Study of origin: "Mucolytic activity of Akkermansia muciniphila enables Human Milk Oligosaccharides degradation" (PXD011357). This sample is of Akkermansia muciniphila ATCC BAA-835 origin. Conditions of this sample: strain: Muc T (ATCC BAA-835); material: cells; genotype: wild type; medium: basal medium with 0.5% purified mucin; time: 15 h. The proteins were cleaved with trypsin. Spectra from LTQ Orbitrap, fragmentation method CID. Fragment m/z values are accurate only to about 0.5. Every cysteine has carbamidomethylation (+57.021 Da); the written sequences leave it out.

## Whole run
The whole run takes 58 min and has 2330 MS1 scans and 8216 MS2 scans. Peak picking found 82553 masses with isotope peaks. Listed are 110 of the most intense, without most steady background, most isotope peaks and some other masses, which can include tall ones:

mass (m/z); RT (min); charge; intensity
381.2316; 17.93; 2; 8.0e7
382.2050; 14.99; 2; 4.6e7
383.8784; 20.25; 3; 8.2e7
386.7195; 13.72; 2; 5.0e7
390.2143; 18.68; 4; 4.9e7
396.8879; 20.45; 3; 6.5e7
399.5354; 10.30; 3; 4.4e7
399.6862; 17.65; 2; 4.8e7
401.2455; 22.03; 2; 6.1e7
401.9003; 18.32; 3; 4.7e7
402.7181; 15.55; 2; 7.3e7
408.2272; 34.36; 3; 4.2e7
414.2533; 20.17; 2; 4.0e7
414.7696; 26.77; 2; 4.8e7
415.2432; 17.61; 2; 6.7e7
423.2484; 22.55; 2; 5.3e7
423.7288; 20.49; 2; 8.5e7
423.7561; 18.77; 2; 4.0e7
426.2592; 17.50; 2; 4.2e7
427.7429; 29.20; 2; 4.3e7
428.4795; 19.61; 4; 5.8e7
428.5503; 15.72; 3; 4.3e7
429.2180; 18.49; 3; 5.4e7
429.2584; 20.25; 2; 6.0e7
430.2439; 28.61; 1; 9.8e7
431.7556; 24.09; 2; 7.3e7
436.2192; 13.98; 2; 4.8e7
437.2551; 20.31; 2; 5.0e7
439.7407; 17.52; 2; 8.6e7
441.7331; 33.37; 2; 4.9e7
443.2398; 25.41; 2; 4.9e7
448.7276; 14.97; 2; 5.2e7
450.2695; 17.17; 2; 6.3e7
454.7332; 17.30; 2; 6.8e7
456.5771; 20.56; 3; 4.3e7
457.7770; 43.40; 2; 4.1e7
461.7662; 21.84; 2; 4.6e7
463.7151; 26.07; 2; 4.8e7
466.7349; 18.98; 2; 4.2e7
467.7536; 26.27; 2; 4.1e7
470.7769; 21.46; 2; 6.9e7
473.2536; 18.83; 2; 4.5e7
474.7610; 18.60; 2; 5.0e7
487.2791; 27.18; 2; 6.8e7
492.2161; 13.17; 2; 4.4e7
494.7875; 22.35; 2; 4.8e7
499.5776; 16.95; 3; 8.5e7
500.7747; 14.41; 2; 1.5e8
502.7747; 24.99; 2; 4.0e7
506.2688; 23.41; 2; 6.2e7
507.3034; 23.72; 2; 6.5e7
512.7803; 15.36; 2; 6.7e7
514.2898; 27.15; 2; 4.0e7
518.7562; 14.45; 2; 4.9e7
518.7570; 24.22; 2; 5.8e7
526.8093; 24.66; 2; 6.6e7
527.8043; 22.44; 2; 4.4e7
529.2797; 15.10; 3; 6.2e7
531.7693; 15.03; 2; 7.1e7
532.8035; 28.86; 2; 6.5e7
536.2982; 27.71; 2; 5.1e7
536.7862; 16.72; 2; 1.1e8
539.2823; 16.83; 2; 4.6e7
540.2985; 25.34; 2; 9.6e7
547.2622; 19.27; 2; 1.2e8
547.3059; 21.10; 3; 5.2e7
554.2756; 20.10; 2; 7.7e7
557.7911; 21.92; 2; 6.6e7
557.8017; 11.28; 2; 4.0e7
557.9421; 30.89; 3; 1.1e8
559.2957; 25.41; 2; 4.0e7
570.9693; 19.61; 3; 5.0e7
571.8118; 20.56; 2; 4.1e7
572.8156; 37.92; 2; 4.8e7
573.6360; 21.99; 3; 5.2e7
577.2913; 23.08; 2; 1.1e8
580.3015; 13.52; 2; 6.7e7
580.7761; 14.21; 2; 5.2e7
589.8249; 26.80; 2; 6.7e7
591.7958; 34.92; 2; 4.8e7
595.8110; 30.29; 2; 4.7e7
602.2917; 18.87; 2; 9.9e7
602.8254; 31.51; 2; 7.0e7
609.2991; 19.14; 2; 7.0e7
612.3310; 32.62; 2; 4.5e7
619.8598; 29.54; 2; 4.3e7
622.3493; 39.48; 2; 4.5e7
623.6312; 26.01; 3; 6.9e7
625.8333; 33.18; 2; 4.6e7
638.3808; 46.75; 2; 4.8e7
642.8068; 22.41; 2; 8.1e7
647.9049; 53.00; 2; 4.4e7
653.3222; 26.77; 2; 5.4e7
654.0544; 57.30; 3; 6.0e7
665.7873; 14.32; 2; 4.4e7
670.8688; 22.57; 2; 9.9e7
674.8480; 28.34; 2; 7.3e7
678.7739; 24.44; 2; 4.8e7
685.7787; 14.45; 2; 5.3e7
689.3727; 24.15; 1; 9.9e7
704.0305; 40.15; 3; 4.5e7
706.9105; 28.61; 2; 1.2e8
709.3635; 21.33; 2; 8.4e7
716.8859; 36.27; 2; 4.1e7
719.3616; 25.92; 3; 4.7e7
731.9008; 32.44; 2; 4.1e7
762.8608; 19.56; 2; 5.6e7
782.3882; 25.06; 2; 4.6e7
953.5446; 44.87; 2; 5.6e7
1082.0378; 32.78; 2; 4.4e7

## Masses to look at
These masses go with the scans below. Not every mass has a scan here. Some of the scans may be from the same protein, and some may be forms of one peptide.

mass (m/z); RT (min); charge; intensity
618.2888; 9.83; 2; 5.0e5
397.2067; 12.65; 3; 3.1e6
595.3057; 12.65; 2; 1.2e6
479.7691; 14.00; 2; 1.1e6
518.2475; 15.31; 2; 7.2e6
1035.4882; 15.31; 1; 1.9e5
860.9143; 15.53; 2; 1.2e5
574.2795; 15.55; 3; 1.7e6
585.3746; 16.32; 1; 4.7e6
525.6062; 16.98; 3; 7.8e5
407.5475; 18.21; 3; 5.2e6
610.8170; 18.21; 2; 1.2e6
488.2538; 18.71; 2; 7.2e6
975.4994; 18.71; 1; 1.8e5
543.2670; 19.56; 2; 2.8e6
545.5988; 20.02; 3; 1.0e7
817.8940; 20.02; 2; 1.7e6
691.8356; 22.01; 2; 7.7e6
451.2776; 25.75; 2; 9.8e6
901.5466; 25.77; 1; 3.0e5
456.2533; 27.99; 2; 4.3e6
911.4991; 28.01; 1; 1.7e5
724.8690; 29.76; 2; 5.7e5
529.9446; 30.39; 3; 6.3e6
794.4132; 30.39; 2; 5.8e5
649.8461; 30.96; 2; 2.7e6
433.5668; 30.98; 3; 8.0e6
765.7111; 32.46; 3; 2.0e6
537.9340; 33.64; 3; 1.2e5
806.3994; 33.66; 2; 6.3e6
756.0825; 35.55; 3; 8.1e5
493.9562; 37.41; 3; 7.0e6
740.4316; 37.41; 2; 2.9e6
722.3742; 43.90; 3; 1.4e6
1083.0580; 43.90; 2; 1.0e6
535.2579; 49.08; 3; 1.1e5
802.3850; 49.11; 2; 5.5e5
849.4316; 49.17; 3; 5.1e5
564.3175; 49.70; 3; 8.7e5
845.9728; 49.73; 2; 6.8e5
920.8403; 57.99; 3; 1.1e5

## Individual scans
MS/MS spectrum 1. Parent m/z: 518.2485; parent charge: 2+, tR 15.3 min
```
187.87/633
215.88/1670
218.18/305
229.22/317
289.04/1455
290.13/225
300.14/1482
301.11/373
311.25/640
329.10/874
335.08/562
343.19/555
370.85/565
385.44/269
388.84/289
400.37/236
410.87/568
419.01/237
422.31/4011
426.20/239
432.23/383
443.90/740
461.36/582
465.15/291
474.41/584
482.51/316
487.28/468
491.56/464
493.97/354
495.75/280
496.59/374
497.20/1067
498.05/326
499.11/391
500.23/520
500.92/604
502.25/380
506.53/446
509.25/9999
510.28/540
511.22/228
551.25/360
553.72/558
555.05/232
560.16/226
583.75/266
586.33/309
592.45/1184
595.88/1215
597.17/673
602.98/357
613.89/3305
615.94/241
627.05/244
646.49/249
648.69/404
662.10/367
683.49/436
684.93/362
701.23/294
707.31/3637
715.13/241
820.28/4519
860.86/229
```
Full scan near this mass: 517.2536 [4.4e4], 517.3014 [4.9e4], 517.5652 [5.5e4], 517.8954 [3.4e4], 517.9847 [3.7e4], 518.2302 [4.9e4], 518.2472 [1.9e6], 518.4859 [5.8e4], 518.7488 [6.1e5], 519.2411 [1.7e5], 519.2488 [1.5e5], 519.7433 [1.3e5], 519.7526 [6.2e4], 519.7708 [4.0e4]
Assignment: NTLDAVSCR
Certainty: 0.99
Source protein: DNA topoisomerase (Amuc_0898, B2UQJ6)
Peaks accounted for:
b2 215.88
b3 329.10
y2 335.08
y3 422.31
b4-H2O 426.20
b5-H2O 497.20
p-H2O^2 509.25
y5 592.45
b6-NH3 597.17
b7 701.23
y6 707.31
y7 820.28

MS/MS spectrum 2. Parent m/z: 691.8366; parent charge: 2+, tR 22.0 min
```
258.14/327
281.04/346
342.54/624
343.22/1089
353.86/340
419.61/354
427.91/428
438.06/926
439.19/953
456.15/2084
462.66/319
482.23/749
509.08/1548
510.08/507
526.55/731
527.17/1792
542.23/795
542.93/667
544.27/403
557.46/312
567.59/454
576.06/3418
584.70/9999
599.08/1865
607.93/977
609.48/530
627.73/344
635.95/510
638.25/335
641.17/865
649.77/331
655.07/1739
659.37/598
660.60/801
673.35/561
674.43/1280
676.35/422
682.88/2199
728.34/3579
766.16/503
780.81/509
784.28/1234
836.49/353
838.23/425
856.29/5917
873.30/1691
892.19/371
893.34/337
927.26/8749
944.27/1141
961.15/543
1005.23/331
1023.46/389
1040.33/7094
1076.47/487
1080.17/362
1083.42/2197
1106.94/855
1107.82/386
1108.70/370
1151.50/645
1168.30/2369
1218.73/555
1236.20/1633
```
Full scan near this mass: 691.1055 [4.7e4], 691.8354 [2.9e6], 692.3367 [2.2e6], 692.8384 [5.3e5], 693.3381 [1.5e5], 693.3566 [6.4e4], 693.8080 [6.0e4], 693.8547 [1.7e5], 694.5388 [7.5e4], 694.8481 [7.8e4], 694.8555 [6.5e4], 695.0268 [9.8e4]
Assignment: TLQLAQECYEK
Certainty: 0.99
Source protein: DNA topoisomerase (Amuc_0898, B2UQJ6)
Peaks accounted for:
y2-H2O 258.14
b3 343.22
b4-H2O 438.06
y3 or b4-NH3 439.19
b4 456.15
b5-H2O 509.08
b5 527.17
y9^2 584.70
y4 599.08
b6-NH3 638.25
y10^2 641.17
b6 655.07
p-H2O^2 682.88
y5 728.34
b7-H2O 766.16
b7 784.28
y6-H2O 838.23
y6 856.29
y7 927.26
b8 944.27
y8-NH3 1023.46
y8 1040.33
y9-NH3 1151.50
y9 1168.30
b10 1236.20

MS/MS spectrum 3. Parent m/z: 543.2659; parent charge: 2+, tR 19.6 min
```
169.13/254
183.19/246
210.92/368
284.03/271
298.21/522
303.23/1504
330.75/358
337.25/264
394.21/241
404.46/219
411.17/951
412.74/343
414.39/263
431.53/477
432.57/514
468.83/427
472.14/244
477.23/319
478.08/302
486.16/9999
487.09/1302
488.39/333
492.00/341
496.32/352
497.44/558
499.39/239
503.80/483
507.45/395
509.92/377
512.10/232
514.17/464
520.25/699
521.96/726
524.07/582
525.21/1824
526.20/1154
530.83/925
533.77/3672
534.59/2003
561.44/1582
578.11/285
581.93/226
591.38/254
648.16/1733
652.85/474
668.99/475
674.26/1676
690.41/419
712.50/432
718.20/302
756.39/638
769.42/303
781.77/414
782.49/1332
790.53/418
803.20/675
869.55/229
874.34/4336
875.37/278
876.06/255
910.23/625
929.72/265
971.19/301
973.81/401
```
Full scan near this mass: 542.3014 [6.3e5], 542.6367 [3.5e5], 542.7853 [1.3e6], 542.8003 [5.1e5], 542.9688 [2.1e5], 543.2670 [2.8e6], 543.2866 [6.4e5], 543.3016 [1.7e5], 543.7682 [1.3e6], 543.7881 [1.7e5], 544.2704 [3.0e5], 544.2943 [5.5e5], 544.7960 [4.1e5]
Assignment: no peptide assigned

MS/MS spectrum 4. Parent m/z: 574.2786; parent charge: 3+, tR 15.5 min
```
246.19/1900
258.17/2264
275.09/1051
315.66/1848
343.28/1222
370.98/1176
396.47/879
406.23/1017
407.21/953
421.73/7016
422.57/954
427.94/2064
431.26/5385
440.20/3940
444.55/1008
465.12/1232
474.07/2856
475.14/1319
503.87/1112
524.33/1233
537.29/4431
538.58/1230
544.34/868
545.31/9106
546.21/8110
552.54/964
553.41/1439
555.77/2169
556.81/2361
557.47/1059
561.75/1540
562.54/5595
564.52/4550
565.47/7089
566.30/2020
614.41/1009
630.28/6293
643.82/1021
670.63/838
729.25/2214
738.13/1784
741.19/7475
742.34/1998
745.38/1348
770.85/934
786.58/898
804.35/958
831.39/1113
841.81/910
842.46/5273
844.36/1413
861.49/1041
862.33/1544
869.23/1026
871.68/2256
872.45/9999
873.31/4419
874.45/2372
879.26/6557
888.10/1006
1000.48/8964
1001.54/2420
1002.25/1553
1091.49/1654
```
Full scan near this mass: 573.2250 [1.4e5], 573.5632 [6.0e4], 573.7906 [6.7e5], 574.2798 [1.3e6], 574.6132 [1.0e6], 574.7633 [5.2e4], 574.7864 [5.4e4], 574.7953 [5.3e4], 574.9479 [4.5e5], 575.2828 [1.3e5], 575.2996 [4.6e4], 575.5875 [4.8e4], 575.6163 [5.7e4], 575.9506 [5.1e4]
Assignment: QIHVGQESPDPATDAR
Certainty: 0.90
Source protein: O-acetylhomoserine/O-acetylserine sulfhydrylase (Amuc_2013, B2UP52)
Peaks accounted for:
y2 246.19
y6^2 315.66
y8^2 421.73
b8-H2O^2 431.26
b8^2 440.20
y9^2 465.12
b10-H2O^2 537.29
y6 630.28
y7 745.38
y8 842.46
b8 879.26
b10 1091.49

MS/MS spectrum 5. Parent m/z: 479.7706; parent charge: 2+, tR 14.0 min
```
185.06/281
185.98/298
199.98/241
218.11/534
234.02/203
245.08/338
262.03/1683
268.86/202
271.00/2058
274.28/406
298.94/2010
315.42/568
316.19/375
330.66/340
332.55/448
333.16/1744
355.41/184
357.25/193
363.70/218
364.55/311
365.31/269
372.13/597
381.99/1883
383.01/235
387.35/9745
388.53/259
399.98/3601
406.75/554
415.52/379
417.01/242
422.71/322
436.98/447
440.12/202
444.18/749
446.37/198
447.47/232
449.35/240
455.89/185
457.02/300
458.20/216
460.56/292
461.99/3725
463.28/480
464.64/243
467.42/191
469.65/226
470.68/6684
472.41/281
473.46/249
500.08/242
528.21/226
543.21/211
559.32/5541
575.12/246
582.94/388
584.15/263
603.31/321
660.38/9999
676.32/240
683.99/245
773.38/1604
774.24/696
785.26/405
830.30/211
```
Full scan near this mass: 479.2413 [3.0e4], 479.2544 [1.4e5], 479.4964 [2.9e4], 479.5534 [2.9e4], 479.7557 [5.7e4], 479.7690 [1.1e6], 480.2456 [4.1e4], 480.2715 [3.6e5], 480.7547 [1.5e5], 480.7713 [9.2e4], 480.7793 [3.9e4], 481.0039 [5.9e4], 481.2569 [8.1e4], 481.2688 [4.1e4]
Assignment: AGGITPSTVR
Certainty: 0.99
Source protein: O-acetylhomoserine/O-acetylserine sulfhydrylase (Amuc_2013, B2UP52)
Peaks accounted for:
b3 185.98
a4 or y5-H2O^2 271.00
y2 274.28
b4 298.94
b5-H2O 381.99
b5-H2O+i 383.01
y7^2 387.35
b5 399.98
y4 461.99
p-H2O^2 470.68
y5 559.32
y6 660.38
y7 773.38
y7+i 774.24

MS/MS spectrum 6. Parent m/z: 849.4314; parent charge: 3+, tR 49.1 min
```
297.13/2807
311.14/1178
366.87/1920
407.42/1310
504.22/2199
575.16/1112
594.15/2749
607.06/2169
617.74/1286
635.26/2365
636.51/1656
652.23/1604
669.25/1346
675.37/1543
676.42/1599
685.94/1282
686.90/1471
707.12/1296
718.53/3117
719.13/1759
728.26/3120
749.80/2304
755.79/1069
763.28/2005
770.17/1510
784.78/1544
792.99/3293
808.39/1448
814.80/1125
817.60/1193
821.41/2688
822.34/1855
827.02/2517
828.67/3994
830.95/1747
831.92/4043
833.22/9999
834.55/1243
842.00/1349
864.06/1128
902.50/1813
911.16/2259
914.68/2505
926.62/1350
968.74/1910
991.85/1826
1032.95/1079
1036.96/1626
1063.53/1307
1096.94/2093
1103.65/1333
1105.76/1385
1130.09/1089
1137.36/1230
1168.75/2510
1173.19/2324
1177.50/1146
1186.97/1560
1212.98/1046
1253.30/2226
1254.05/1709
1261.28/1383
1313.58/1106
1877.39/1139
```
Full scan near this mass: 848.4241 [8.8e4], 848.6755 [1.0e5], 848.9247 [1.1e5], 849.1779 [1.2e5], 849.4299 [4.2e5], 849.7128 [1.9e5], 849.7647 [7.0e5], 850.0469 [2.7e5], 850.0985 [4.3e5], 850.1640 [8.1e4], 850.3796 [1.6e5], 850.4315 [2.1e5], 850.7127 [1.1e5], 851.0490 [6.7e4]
Assignment: ELNNEKVDILEWTEDPVTFVR
Certainty: 0.99
Source protein: Transcription termination/antitermination protein NusA (nusA, B2UQQ4)
Peaks accounted for:
y5^2 311.14
y4-H2O 504.22
y6 718.53
b6 728.26
b13^2 792.99
y7 833.22
y9 or b18^2 1063.53
b19^2 1137.36
b20-H2O^2 1177.50
b20^2 1186.97

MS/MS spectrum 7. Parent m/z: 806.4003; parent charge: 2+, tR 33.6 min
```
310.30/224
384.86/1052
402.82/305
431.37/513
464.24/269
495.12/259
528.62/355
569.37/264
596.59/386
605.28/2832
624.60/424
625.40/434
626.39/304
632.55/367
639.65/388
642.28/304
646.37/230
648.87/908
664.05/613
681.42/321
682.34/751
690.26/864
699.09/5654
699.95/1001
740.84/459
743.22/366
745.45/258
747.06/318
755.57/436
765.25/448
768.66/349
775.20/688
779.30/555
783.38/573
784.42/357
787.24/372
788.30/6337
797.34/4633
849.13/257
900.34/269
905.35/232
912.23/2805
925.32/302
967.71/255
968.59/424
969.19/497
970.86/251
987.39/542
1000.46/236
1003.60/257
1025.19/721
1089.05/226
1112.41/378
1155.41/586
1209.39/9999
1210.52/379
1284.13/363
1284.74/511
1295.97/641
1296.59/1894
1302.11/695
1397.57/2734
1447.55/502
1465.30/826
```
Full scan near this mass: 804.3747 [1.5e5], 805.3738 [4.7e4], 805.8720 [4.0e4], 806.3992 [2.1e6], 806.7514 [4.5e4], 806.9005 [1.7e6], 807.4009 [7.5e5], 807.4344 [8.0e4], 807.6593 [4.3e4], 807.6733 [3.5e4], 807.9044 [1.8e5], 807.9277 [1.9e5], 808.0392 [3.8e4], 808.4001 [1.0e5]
Assignment: TLTSPSLTGEWEYK
Certainty: 0.99
Source protein: DNA topoisomerase (Amuc_0898, B2UQJ6)
Peaks accounted for:
b4-H2O 384.86
y10^2 605.28
y11^2 648.87
b7-H2O 682.34
y12-H2O^2 690.26
y12^2 699.09
b8-H2O 783.38
b8-H2O+i 784.42
p-H2O^2 797.34
y7 912.23
b10-H2O 969.19
b10 987.39
y8 1025.19
y9 1112.41
b11-H2O 1155.41
y10 1209.39
y10+i 1210.52
y11 1296.59
y12 1397.57
b13-H2O 1447.55
b13 1465.30

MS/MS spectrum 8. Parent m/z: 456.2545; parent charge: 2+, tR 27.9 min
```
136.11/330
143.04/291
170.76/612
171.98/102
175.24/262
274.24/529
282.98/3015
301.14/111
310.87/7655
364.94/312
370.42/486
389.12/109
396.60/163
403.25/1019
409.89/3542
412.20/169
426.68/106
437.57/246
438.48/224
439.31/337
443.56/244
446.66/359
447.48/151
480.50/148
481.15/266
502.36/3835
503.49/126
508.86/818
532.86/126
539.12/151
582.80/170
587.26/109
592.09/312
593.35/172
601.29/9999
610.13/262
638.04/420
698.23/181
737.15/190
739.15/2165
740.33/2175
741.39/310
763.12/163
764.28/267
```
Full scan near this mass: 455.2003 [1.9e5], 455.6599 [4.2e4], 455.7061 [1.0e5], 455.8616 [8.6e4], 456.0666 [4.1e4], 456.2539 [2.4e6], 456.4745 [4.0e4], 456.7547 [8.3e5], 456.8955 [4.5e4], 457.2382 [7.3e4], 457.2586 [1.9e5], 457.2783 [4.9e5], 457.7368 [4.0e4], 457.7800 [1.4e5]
Assignment: FYVVEVR
Certainty: 0.99
Source protein: Transcription termination/antitermination protein NusA (nusA, B2UQQ4)
Peaks accounted for:
Imm-Y 136.11
y1 175.24
y2 274.24
a2 282.98
b2 310.87
y3 403.25
b3 409.89
a4 481.15
y4 502.36
y4+i 503.49
b4 508.86
y5 601.29
a5 610.13
b5 638.04
y6 764.28

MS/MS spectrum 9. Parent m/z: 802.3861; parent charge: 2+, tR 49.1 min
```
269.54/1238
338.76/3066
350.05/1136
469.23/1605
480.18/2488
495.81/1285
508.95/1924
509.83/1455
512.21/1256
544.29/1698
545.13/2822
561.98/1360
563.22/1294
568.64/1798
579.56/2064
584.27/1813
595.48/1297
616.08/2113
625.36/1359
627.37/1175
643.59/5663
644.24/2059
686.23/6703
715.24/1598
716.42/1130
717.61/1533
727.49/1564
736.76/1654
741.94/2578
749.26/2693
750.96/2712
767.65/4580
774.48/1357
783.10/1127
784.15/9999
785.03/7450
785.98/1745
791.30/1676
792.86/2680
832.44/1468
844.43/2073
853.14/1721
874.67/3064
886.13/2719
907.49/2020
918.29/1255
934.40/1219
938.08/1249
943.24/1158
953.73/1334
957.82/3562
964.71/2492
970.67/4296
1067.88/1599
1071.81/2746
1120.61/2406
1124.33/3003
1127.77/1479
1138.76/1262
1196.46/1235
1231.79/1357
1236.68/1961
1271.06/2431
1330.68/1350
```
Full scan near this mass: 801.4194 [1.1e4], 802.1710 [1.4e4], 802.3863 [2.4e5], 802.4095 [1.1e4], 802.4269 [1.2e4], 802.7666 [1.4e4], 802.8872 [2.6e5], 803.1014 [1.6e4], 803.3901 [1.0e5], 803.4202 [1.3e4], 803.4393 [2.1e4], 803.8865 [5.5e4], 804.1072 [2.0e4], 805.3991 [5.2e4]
Assignment: TMCGLADLVYFSAR
Certainty: 0.99
Source protein: Tryptophanase (Amuc_1995, B2UP35)
Peaks accounted for:
y4 480.18
b5-H2O 545.13
b6-H2O 616.08
y5 643.59
y12^2 686.23
b7 749.26
b8-H2O 844.43
b9-H2O 943.24
y8 970.67
b10 1124.33

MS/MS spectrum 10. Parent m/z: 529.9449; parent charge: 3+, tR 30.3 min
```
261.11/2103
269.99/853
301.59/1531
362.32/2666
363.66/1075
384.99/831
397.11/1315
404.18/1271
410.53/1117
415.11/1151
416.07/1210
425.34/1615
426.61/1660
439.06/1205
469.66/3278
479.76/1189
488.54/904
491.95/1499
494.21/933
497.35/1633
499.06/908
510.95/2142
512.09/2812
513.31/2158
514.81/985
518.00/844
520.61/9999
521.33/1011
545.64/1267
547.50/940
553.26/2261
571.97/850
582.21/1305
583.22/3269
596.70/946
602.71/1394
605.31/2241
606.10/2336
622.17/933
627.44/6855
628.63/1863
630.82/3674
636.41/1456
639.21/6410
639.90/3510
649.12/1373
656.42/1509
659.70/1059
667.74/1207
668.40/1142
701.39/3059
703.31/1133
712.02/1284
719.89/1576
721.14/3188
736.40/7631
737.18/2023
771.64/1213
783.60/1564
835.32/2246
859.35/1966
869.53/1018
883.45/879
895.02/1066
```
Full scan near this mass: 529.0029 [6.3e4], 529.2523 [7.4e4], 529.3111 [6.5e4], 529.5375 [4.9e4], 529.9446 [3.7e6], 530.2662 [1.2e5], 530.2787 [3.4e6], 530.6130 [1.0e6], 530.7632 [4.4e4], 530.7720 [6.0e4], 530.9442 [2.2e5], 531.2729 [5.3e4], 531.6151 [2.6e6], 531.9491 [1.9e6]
Assignment: FYNGEQIPLELHK
Certainty: 0.90
Source protein: Tryptophanase (Amuc_1995, B2UP35)
Peaks accounted for:
y3 or a3 397.11
y7^2 or b3 425.34
b7^2 or y11^3 426.61
y10^2 582.21
y5 or y11^2 639.21
y12^2 or b12^2 721.14
y6 736.40

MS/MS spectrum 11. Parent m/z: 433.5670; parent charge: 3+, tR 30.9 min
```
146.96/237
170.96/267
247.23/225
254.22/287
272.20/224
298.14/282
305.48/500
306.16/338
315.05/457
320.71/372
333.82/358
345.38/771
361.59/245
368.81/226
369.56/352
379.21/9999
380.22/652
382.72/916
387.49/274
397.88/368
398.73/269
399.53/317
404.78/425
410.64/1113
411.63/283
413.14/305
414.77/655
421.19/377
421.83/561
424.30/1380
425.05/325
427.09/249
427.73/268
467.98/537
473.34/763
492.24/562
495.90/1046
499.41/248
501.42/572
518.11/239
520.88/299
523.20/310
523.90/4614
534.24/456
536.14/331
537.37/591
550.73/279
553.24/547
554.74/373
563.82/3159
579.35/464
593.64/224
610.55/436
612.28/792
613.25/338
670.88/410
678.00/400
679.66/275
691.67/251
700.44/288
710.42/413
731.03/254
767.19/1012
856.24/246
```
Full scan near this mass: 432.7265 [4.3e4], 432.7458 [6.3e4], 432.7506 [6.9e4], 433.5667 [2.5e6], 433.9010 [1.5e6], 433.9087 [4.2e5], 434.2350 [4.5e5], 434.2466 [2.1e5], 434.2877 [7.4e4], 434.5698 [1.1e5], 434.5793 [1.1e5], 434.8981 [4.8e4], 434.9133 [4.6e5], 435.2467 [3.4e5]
Assignment: EGELIFHNLAR
Certainty: 0.85
Source protein: DNA topoisomerase (Amuc_0898, B2UQJ6)
Peaks accounted for:
y6^2 379.21
y4 473.34

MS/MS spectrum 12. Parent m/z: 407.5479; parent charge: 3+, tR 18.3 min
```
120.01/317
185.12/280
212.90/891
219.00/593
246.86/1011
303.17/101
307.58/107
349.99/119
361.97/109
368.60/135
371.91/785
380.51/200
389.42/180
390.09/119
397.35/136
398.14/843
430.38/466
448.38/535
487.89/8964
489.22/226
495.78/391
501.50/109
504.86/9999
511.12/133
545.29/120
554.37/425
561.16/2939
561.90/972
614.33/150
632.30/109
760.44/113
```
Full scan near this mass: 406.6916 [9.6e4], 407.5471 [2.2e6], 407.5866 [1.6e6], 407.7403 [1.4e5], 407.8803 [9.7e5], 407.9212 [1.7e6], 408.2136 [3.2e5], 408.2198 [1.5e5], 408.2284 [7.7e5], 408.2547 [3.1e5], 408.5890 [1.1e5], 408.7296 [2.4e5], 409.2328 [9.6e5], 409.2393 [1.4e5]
Assignment: VFDVQEAEKR
Certainty: 0.99
Source protein: Transcription termination/antitermination protein NusA (nusA, B2UQQ4)
Peaks accounted for:
Imm-F 120.01
a2 219.00
b2 246.86
y6-H2O^2 371.91
y7^2 430.38
y8^2 487.89
y9^2 561.16
y6 760.44

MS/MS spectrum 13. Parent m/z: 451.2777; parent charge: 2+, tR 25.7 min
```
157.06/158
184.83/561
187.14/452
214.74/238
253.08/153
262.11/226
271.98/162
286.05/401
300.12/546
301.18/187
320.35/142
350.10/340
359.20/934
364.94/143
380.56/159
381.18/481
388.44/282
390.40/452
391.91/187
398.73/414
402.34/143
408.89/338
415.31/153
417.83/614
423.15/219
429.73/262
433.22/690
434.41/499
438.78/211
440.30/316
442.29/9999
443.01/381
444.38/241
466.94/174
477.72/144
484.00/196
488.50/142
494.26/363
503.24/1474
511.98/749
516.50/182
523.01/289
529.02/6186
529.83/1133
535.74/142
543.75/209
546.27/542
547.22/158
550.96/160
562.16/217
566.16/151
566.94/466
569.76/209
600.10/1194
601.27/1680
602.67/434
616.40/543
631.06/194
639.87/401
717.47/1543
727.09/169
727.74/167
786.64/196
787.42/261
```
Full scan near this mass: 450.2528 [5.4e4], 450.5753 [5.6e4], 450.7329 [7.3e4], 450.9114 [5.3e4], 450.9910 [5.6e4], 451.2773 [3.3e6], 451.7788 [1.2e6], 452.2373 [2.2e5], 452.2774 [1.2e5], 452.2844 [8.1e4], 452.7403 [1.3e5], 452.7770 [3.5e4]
Assignment: ALTILQSR
Certainty: 0.99
Source protein: DNA topoisomerase (Amuc_0898, B2UQJ6)
Peaks accounted for:
y2 262.11
b3 286.05
y6^2 359.20
b4-H2O 381.18
p-H2O^2 442.29
b5-H2O 494.26
y4 503.24
y5 616.40
y6 717.47

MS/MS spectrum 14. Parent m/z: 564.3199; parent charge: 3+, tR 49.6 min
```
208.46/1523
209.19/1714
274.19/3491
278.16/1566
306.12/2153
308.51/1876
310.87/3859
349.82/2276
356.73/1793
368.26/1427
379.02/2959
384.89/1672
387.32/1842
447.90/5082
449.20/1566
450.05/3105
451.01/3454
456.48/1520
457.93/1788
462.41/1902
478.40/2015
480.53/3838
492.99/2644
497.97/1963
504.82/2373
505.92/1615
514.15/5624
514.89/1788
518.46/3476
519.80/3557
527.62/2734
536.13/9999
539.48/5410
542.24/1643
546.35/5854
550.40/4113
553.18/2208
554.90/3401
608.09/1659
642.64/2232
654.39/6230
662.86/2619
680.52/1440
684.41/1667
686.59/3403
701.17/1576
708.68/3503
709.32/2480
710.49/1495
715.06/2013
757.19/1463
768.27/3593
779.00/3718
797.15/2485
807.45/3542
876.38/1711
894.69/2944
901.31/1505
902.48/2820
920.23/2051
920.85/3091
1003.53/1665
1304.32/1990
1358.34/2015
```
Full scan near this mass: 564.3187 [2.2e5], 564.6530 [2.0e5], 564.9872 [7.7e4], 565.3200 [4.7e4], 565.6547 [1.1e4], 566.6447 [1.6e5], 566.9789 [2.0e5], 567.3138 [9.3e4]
Assignment: ASIIEGLISQEYIVR
Certainty: 0.99
Source protein: DNA topoisomerase (Amuc_0898, B2UQJ6)
Peaks accounted for:
y2 274.19
y3 387.32
y7^2 447.90
b10-H2O^2 497.97
b5 514.15
y4 550.40
b7 684.41
b13^2 709.32
y6 807.45

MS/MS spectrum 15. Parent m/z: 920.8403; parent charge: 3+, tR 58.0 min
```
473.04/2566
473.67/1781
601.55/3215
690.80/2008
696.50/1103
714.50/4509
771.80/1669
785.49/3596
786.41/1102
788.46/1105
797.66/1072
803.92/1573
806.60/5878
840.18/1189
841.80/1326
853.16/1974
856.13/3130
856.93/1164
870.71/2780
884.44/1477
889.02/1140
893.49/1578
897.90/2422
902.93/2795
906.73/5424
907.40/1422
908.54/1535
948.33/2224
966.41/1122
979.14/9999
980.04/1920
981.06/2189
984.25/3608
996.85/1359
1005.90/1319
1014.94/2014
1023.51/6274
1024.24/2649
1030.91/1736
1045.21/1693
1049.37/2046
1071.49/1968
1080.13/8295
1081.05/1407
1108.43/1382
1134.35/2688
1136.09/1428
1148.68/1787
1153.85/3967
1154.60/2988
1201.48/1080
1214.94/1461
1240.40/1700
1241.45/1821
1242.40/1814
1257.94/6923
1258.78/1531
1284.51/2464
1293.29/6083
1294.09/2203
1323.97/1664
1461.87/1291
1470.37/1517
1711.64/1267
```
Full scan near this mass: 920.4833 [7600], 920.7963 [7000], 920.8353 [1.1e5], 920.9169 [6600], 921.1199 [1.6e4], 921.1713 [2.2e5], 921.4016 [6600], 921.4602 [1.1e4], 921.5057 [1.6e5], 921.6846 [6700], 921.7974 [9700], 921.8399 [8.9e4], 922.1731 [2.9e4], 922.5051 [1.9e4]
Assignment: ITSLEGGAAALAVSTGAAAVTYAIQNIAR
Certainty: 0.85
Peaks accounted for:
y4 473.04
y5 601.55
y6 714.50
b18^2 771.80
y7 785.49
y7+i 786.41
y16^2 803.92
b19^2 806.60
b20^2 856.13
y18^2 889.02
b21-H2O^2 897.90
b21^2 906.73
y8 948.33
b11-H2O 966.41
y20^2 981.06
b23^2 1024.24
y9 1049.37
y10 1148.68
b26^2 or y11-H2O 1201.48
b14 1241.45
b27^2 1257.94
y28^2 1323.97

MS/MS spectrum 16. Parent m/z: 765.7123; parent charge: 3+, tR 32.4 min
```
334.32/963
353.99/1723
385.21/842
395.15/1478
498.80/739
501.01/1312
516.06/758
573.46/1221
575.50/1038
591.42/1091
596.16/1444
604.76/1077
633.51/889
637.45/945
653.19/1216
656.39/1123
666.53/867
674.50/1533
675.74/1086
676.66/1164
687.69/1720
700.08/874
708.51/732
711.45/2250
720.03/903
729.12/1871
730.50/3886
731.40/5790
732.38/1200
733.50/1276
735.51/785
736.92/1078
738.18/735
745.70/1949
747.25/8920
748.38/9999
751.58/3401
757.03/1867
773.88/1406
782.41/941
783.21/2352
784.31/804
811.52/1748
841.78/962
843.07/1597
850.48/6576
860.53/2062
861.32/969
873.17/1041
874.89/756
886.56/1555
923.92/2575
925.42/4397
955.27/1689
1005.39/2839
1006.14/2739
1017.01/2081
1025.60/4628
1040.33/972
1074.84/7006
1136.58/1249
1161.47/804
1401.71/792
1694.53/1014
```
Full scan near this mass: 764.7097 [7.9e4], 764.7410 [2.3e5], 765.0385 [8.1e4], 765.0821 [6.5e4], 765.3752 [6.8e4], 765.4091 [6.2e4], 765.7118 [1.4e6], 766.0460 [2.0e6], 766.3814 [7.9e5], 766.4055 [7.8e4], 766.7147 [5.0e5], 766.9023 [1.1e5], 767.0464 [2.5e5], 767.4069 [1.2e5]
Assignment: ATLYFPAREEDEAAGVEEAVK
Certainty: 0.99
Source protein: DNA topoisomerase (Amuc_0898, B2UQJ6)
Peaks accounted for:
y5 575.50
b5 596.16
y6-H2O 656.39
y6 674.50
y19^3 708.51
y7 731.40
y7+i 732.38
b13-H2O^2 738.18
b13^2 747.25
b14-H2O^2 773.88
b14^2 783.21
b15^2 811.52
y16^2 850.48
y17^2 923.92
b17^2 925.42
y18^2 1005.39
b19^2 1025.60
b20^2 1074.84

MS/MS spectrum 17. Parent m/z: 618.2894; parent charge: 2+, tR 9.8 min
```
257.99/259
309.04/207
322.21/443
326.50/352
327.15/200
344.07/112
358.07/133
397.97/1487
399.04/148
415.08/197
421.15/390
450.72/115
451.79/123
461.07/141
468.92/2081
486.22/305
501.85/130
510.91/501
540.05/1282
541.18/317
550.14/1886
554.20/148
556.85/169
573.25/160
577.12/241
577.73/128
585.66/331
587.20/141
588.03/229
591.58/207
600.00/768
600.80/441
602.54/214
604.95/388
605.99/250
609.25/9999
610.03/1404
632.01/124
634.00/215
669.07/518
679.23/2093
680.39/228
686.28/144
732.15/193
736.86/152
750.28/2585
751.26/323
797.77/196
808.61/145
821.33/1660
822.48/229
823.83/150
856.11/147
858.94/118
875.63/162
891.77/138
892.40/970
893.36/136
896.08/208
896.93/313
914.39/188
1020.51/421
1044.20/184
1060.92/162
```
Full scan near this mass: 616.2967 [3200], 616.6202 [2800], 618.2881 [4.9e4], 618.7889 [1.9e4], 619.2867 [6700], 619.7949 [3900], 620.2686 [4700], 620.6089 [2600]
Assignment: QSQAAAEEVM(ox)R
Certainty: 0.99
Source protein: Transcription termination/antitermination protein NusA (nusA, B2UQQ4)
Peaks accounted for:
y2 322.21
y3 421.15
b5 486.22
y9^2 510.91
b6-NH3 540.05
b6-NH3+i 541.18
y4 550.14
p-H2O^2 609.25
y5 679.23
y5+i 680.39
y6 750.28
y6+i 751.26
y7 821.33
y7+i 822.48
y8 892.40
y8+i 893.36
y9 1020.51

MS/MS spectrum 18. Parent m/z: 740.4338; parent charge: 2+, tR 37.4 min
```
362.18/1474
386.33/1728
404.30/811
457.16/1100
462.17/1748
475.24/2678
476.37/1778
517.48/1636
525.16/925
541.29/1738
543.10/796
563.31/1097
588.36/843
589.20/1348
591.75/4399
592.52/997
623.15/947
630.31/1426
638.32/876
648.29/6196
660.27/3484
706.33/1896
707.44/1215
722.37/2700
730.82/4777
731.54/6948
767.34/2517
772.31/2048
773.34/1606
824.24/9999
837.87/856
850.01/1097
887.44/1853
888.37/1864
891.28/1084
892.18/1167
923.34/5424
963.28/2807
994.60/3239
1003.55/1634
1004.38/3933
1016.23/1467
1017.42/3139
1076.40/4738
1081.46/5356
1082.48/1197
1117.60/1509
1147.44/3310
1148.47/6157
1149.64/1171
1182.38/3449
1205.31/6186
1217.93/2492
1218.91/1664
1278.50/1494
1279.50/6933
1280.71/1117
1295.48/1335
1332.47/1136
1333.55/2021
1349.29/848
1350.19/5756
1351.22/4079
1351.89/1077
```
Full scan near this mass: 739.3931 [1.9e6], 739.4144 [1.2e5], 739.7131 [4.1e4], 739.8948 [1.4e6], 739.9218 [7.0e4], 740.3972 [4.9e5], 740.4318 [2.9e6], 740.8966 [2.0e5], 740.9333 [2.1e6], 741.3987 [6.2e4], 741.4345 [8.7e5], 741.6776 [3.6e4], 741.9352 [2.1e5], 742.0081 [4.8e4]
Assignment: AIITSAVGHLLEQK
Certainty: 0.99
Source protein: DNA topoisomerase (Amuc_0898, B2UQJ6)
Peaks accounted for:
y8^2 462.17
y10^2 541.29
y11^2 591.75
y5 630.31
b7-H2O 638.32
y12^2 648.29
p-H2O^2 731.54
y6 767.34
y7 824.24
y8 923.34
b10 963.28
y9 994.60
b11 1076.40
y10 1081.46
y10+i 1082.48
y11 1182.38
b12 1205.31
y12-NH3 1278.50
y12 1295.48
b13 1333.55

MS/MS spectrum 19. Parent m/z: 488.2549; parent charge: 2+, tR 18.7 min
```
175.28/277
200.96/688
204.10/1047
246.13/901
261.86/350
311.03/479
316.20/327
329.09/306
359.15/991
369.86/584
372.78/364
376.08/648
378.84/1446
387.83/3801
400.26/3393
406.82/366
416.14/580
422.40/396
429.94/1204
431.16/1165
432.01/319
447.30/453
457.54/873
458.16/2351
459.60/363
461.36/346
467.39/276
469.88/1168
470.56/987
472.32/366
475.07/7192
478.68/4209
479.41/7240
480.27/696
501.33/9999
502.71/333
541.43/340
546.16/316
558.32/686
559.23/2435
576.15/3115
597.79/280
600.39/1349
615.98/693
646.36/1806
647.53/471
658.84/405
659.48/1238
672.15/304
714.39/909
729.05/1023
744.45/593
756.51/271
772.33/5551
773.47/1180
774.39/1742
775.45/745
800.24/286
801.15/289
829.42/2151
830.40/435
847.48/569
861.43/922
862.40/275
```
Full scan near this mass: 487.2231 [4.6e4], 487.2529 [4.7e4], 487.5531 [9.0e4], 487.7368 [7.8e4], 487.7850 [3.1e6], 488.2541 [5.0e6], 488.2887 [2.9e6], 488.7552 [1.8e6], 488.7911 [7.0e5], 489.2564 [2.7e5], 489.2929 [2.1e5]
Assignment: GGFNVTPAGR
Certainty: 0.99
Source protein: DNA topoisomerase (Amuc_0898, B2UQJ6)
Peaks accounted for:
b4-NH3 359.15
b4 376.08
y4 400.26
b5-NH3 458.16
p-H2O^2 479.41
y5 501.33
b6-H2O 558.32
b6-NH3 559.23
b6 576.15
y6 600.39
y7 714.39
b8 744.45
y8 861.43
y8+i 862.40

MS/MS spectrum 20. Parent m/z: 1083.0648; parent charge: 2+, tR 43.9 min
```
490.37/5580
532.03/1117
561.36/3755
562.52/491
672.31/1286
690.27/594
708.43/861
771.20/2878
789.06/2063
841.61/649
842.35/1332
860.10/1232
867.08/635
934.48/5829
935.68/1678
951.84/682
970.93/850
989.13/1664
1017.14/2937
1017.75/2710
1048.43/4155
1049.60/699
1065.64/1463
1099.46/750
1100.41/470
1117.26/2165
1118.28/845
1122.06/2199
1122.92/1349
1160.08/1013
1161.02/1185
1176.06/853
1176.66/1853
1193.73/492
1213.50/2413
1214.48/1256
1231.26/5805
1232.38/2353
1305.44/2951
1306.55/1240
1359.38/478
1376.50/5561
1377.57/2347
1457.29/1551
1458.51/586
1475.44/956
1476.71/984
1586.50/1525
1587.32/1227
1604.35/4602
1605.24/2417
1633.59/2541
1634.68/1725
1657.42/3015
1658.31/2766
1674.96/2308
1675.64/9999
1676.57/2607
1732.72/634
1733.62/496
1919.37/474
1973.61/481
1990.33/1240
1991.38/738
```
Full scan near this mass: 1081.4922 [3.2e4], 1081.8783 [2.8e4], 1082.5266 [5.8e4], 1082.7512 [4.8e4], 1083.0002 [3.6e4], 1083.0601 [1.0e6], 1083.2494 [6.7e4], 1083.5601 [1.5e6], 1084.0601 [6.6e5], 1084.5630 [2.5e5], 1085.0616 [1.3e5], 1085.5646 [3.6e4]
Assignment: VYGIVGTVAEQNPEFAPFAR
Certainty: 0.90
Source protein: DNA topoisomerase (Amuc_0898, B2UQJ6)
Peaks accounted for:
y4 490.37
b5 532.03
y5 561.36
y5+i 562.52
b7-H2O 672.31
y6 708.43
b8-H2O 771.20
b8 or y14^2 789.06
b9-H2O 842.35
b9 860.10
y16^2 867.08
y8 934.48
y8+i 935.68
y18^2 951.84
b10 989.13
y9 1048.43
y9+i 1049.60
b11-H2O 1099.46
b11 1117.26
b11+i 1118.28
y10 1176.66
b12-H2O 1213.50
b12 1231.26
b12+i 1232.38
y11 1305.44
y11+i 1306.55
y12-NH3 1359.38
y12 1376.50
y12+i 1377.57
y13 1475.44
b15-H2O 1586.50
b15-H2O+i 1587.32
b15 1604.35
b15+i 1605.24
y15 1633.59
y15+i 1634.68
b16 1675.64
b16+i 1676.57
y16 1732.72
y16+i 1733.62
b19-NH3 1973.61

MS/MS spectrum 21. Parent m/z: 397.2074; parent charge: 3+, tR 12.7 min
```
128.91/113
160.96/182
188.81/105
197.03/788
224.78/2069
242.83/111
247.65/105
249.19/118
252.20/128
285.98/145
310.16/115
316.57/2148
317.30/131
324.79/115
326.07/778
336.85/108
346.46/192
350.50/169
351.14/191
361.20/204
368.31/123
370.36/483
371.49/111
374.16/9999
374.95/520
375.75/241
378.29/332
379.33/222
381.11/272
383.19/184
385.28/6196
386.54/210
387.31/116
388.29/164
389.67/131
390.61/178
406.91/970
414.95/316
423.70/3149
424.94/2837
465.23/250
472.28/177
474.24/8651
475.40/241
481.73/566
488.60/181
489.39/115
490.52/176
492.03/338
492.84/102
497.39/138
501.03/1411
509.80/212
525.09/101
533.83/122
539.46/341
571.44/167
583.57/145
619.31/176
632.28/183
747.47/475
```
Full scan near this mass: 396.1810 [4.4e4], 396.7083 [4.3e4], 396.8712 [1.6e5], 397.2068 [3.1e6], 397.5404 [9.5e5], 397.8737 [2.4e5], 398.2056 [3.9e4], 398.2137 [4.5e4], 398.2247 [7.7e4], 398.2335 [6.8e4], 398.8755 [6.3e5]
Assignment: EITVDEEARK
Certainty: 0.99
Source protein: Transcription termination/antitermination protein NusA (nusA, B2UQQ4)
Peaks accounted for:
y5^2 or y8^3 316.57
y3 or y6^2 374.16
y7^2 423.70
y8-H2O^2 465.23
y8^2 474.24
y6 747.47

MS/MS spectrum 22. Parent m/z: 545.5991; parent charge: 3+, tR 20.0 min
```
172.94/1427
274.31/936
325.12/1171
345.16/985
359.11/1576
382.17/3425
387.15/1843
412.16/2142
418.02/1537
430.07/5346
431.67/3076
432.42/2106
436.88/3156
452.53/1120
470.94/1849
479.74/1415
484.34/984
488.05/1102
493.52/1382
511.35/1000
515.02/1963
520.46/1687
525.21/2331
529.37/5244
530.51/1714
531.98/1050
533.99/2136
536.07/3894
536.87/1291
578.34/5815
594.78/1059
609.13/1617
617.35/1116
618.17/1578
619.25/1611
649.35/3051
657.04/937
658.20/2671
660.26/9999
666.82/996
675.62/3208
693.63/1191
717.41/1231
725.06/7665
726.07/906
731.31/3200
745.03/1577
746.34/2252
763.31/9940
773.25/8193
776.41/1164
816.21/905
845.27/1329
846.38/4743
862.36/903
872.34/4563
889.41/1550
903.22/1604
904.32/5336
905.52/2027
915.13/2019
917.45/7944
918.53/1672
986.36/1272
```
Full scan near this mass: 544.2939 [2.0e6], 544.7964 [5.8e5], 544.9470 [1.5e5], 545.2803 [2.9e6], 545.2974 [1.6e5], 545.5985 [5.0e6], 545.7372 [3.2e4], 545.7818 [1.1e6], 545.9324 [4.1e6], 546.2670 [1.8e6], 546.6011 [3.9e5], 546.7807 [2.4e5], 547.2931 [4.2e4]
Assignment: SKDVTEIVNACDAGR
Certainty: 0.99
Source protein: DNA topoisomerase (Amuc_0898, B2UQJ6)
Peaks accounted for:
y6^2 325.12
y7^2 382.17
b7^2 387.15
b4-H2O 412.16
y4 418.02
b4 430.07
y8^2 431.67
b8^2 436.88
y9^2 488.05
b10-H2O^2 520.46
b10^2 529.37
y5 578.34
b11^2 609.13
y6 649.35
b6 660.26
b12^2 666.82
b14^2 731.31
y7 763.31
b7 773.25
y8 862.36
b8 872.34
b9 986.36

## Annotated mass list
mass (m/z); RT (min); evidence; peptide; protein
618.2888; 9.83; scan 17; QSQAAAEEVM(ox)R; nusA
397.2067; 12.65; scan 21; EITVDEEARK; nusA
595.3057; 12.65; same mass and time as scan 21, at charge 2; EITVDEEARK; nusA
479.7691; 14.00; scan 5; AGGITPSTVR; O-acetylhomoserine/O-acetylserine sulfhydrylase (B2UP52)
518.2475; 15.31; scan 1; NTLDAVSCR; DNA topoisomerase (B2UQJ6)
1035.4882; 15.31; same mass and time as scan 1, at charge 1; NTLDAVSCR; DNA topoisomerase (B2UQJ6)
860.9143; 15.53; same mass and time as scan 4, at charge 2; QIHVGQESPDPATDAR; O-acetylhomoserine/O-acetylserine sulfhydrylase (B2UP52)
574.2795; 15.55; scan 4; QIHVGQESPDPATDAR; O-acetylhomoserine/O-acetylserine sulfhydrylase (B2UP52)
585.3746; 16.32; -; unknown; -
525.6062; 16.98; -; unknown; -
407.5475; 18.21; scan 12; VFDVQEAEKR; nusA
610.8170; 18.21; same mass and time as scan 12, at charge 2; VFDVQEAEKR; nusA
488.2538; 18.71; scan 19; GGFNVTPAGR; DNA topoisomerase (B2UQJ6)
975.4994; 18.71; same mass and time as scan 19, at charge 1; GGFNVTPAGR; DNA topoisomerase (B2UQJ6)
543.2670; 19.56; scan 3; unknown; -
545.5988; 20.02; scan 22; SKDVTEIVNACDAGR; DNA topoisomerase (B2UQJ6)
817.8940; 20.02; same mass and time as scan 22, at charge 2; SKDVTEIVNACDAGR; DNA topoisomerase (B2UQJ6)
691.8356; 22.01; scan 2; TLQLAQECYEK; DNA topoisomerase (B2UQJ6)
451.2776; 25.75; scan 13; ALTILQSR; DNA topoisomerase (B2UQJ6)
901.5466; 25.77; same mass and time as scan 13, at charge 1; ALTILQSR; DNA topoisomerase (B2UQJ6)
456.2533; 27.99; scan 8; FYVVEVR; nusA
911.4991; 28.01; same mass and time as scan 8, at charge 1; FYVVEVR; nusA
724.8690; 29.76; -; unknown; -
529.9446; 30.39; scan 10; FYNGEQIPLELHK; Tryptophanase (B2UP35)
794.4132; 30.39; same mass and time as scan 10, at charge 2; FYNGEQIPLELHK; Tryptophanase (B2UP35)
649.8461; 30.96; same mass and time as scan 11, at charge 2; EGELIFHNLAR; DNA topoisomerase (B2UQJ6)
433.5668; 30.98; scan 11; EGELIFHNLAR; DNA topoisomerase (B2UQJ6)
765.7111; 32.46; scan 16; ATLYFPAREEDEAAGVEEAVK; DNA topoisomerase (B2UQJ6)
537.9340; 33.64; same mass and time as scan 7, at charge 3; TLTSPSLTGEWEYK; DNA topoisomerase (B2UQJ6)
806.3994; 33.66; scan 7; TLTSPSLTGEWEYK; DNA topoisomerase (B2UQJ6)
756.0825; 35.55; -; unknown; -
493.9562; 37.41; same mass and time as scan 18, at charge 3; AIITSAVGHLLEQK; DNA topoisomerase (B2UQJ6)
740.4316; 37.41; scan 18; AIITSAVGHLLEQK; DNA topoisomerase (B2UQJ6)
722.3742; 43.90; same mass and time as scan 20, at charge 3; VYGIVGTVAEQNPEFAPFAR; DNA topoisomerase (B2UQJ6)
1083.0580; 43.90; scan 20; VYGIVGTVAEQNPEFAPFAR; DNA topoisomerase (B2UQJ6)
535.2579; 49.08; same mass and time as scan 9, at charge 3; TMCGLADLVYFSAR; Tryptophanase (B2UP35)
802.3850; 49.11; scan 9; TMCGLADLVYFSAR; Tryptophanase (B2UP35)
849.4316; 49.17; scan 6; ELNNEKVDILEWTEDPVTFVR; nusA
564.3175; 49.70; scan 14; ASIIEGLISQEYIVR; DNA topoisomerase (B2UQJ6)
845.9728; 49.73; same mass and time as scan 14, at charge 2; ASIIEGLISQEYIVR; DNA topoisomerase (B2UQJ6)
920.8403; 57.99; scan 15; ITSLEGGAAALAVSTGAAAVTYAIQNIAR; -

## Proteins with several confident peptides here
- Scans 1, 2, 7, 11, 13, 14, 16, 18, 19, 20 and 22: 11 peptides of DNA topoisomerase (Amuc_0898, B2UQJ6). These scans cover residues 42-55, 100-125, 183-200, 315-325, 347-366, 537-551, 576-589, 647-655 and 710-730 of its 869 residues.
- Scans 4 and 5: 2 peptides of O-acetylhomoserine/O-acetylserine sulfhydrylase (Amuc_2013, B2UP52). These scans cover residues 11-26 and 396-405 of its 428 residues.
- Scans 6, 8, 12, 17 and 21: 5 peptides of Transcription termination/antitermination protein NusA (nusA, B2UQQ4). These scans cover residues 185-191, 269-289, 299-308 and 345-365 of its 431 residues.
- Scans 9 and 10: 2 peptides of Tryptophanase (Amuc_1995, B2UP35). These scans cover residues 11-23 and 257-270 of its 487 residues.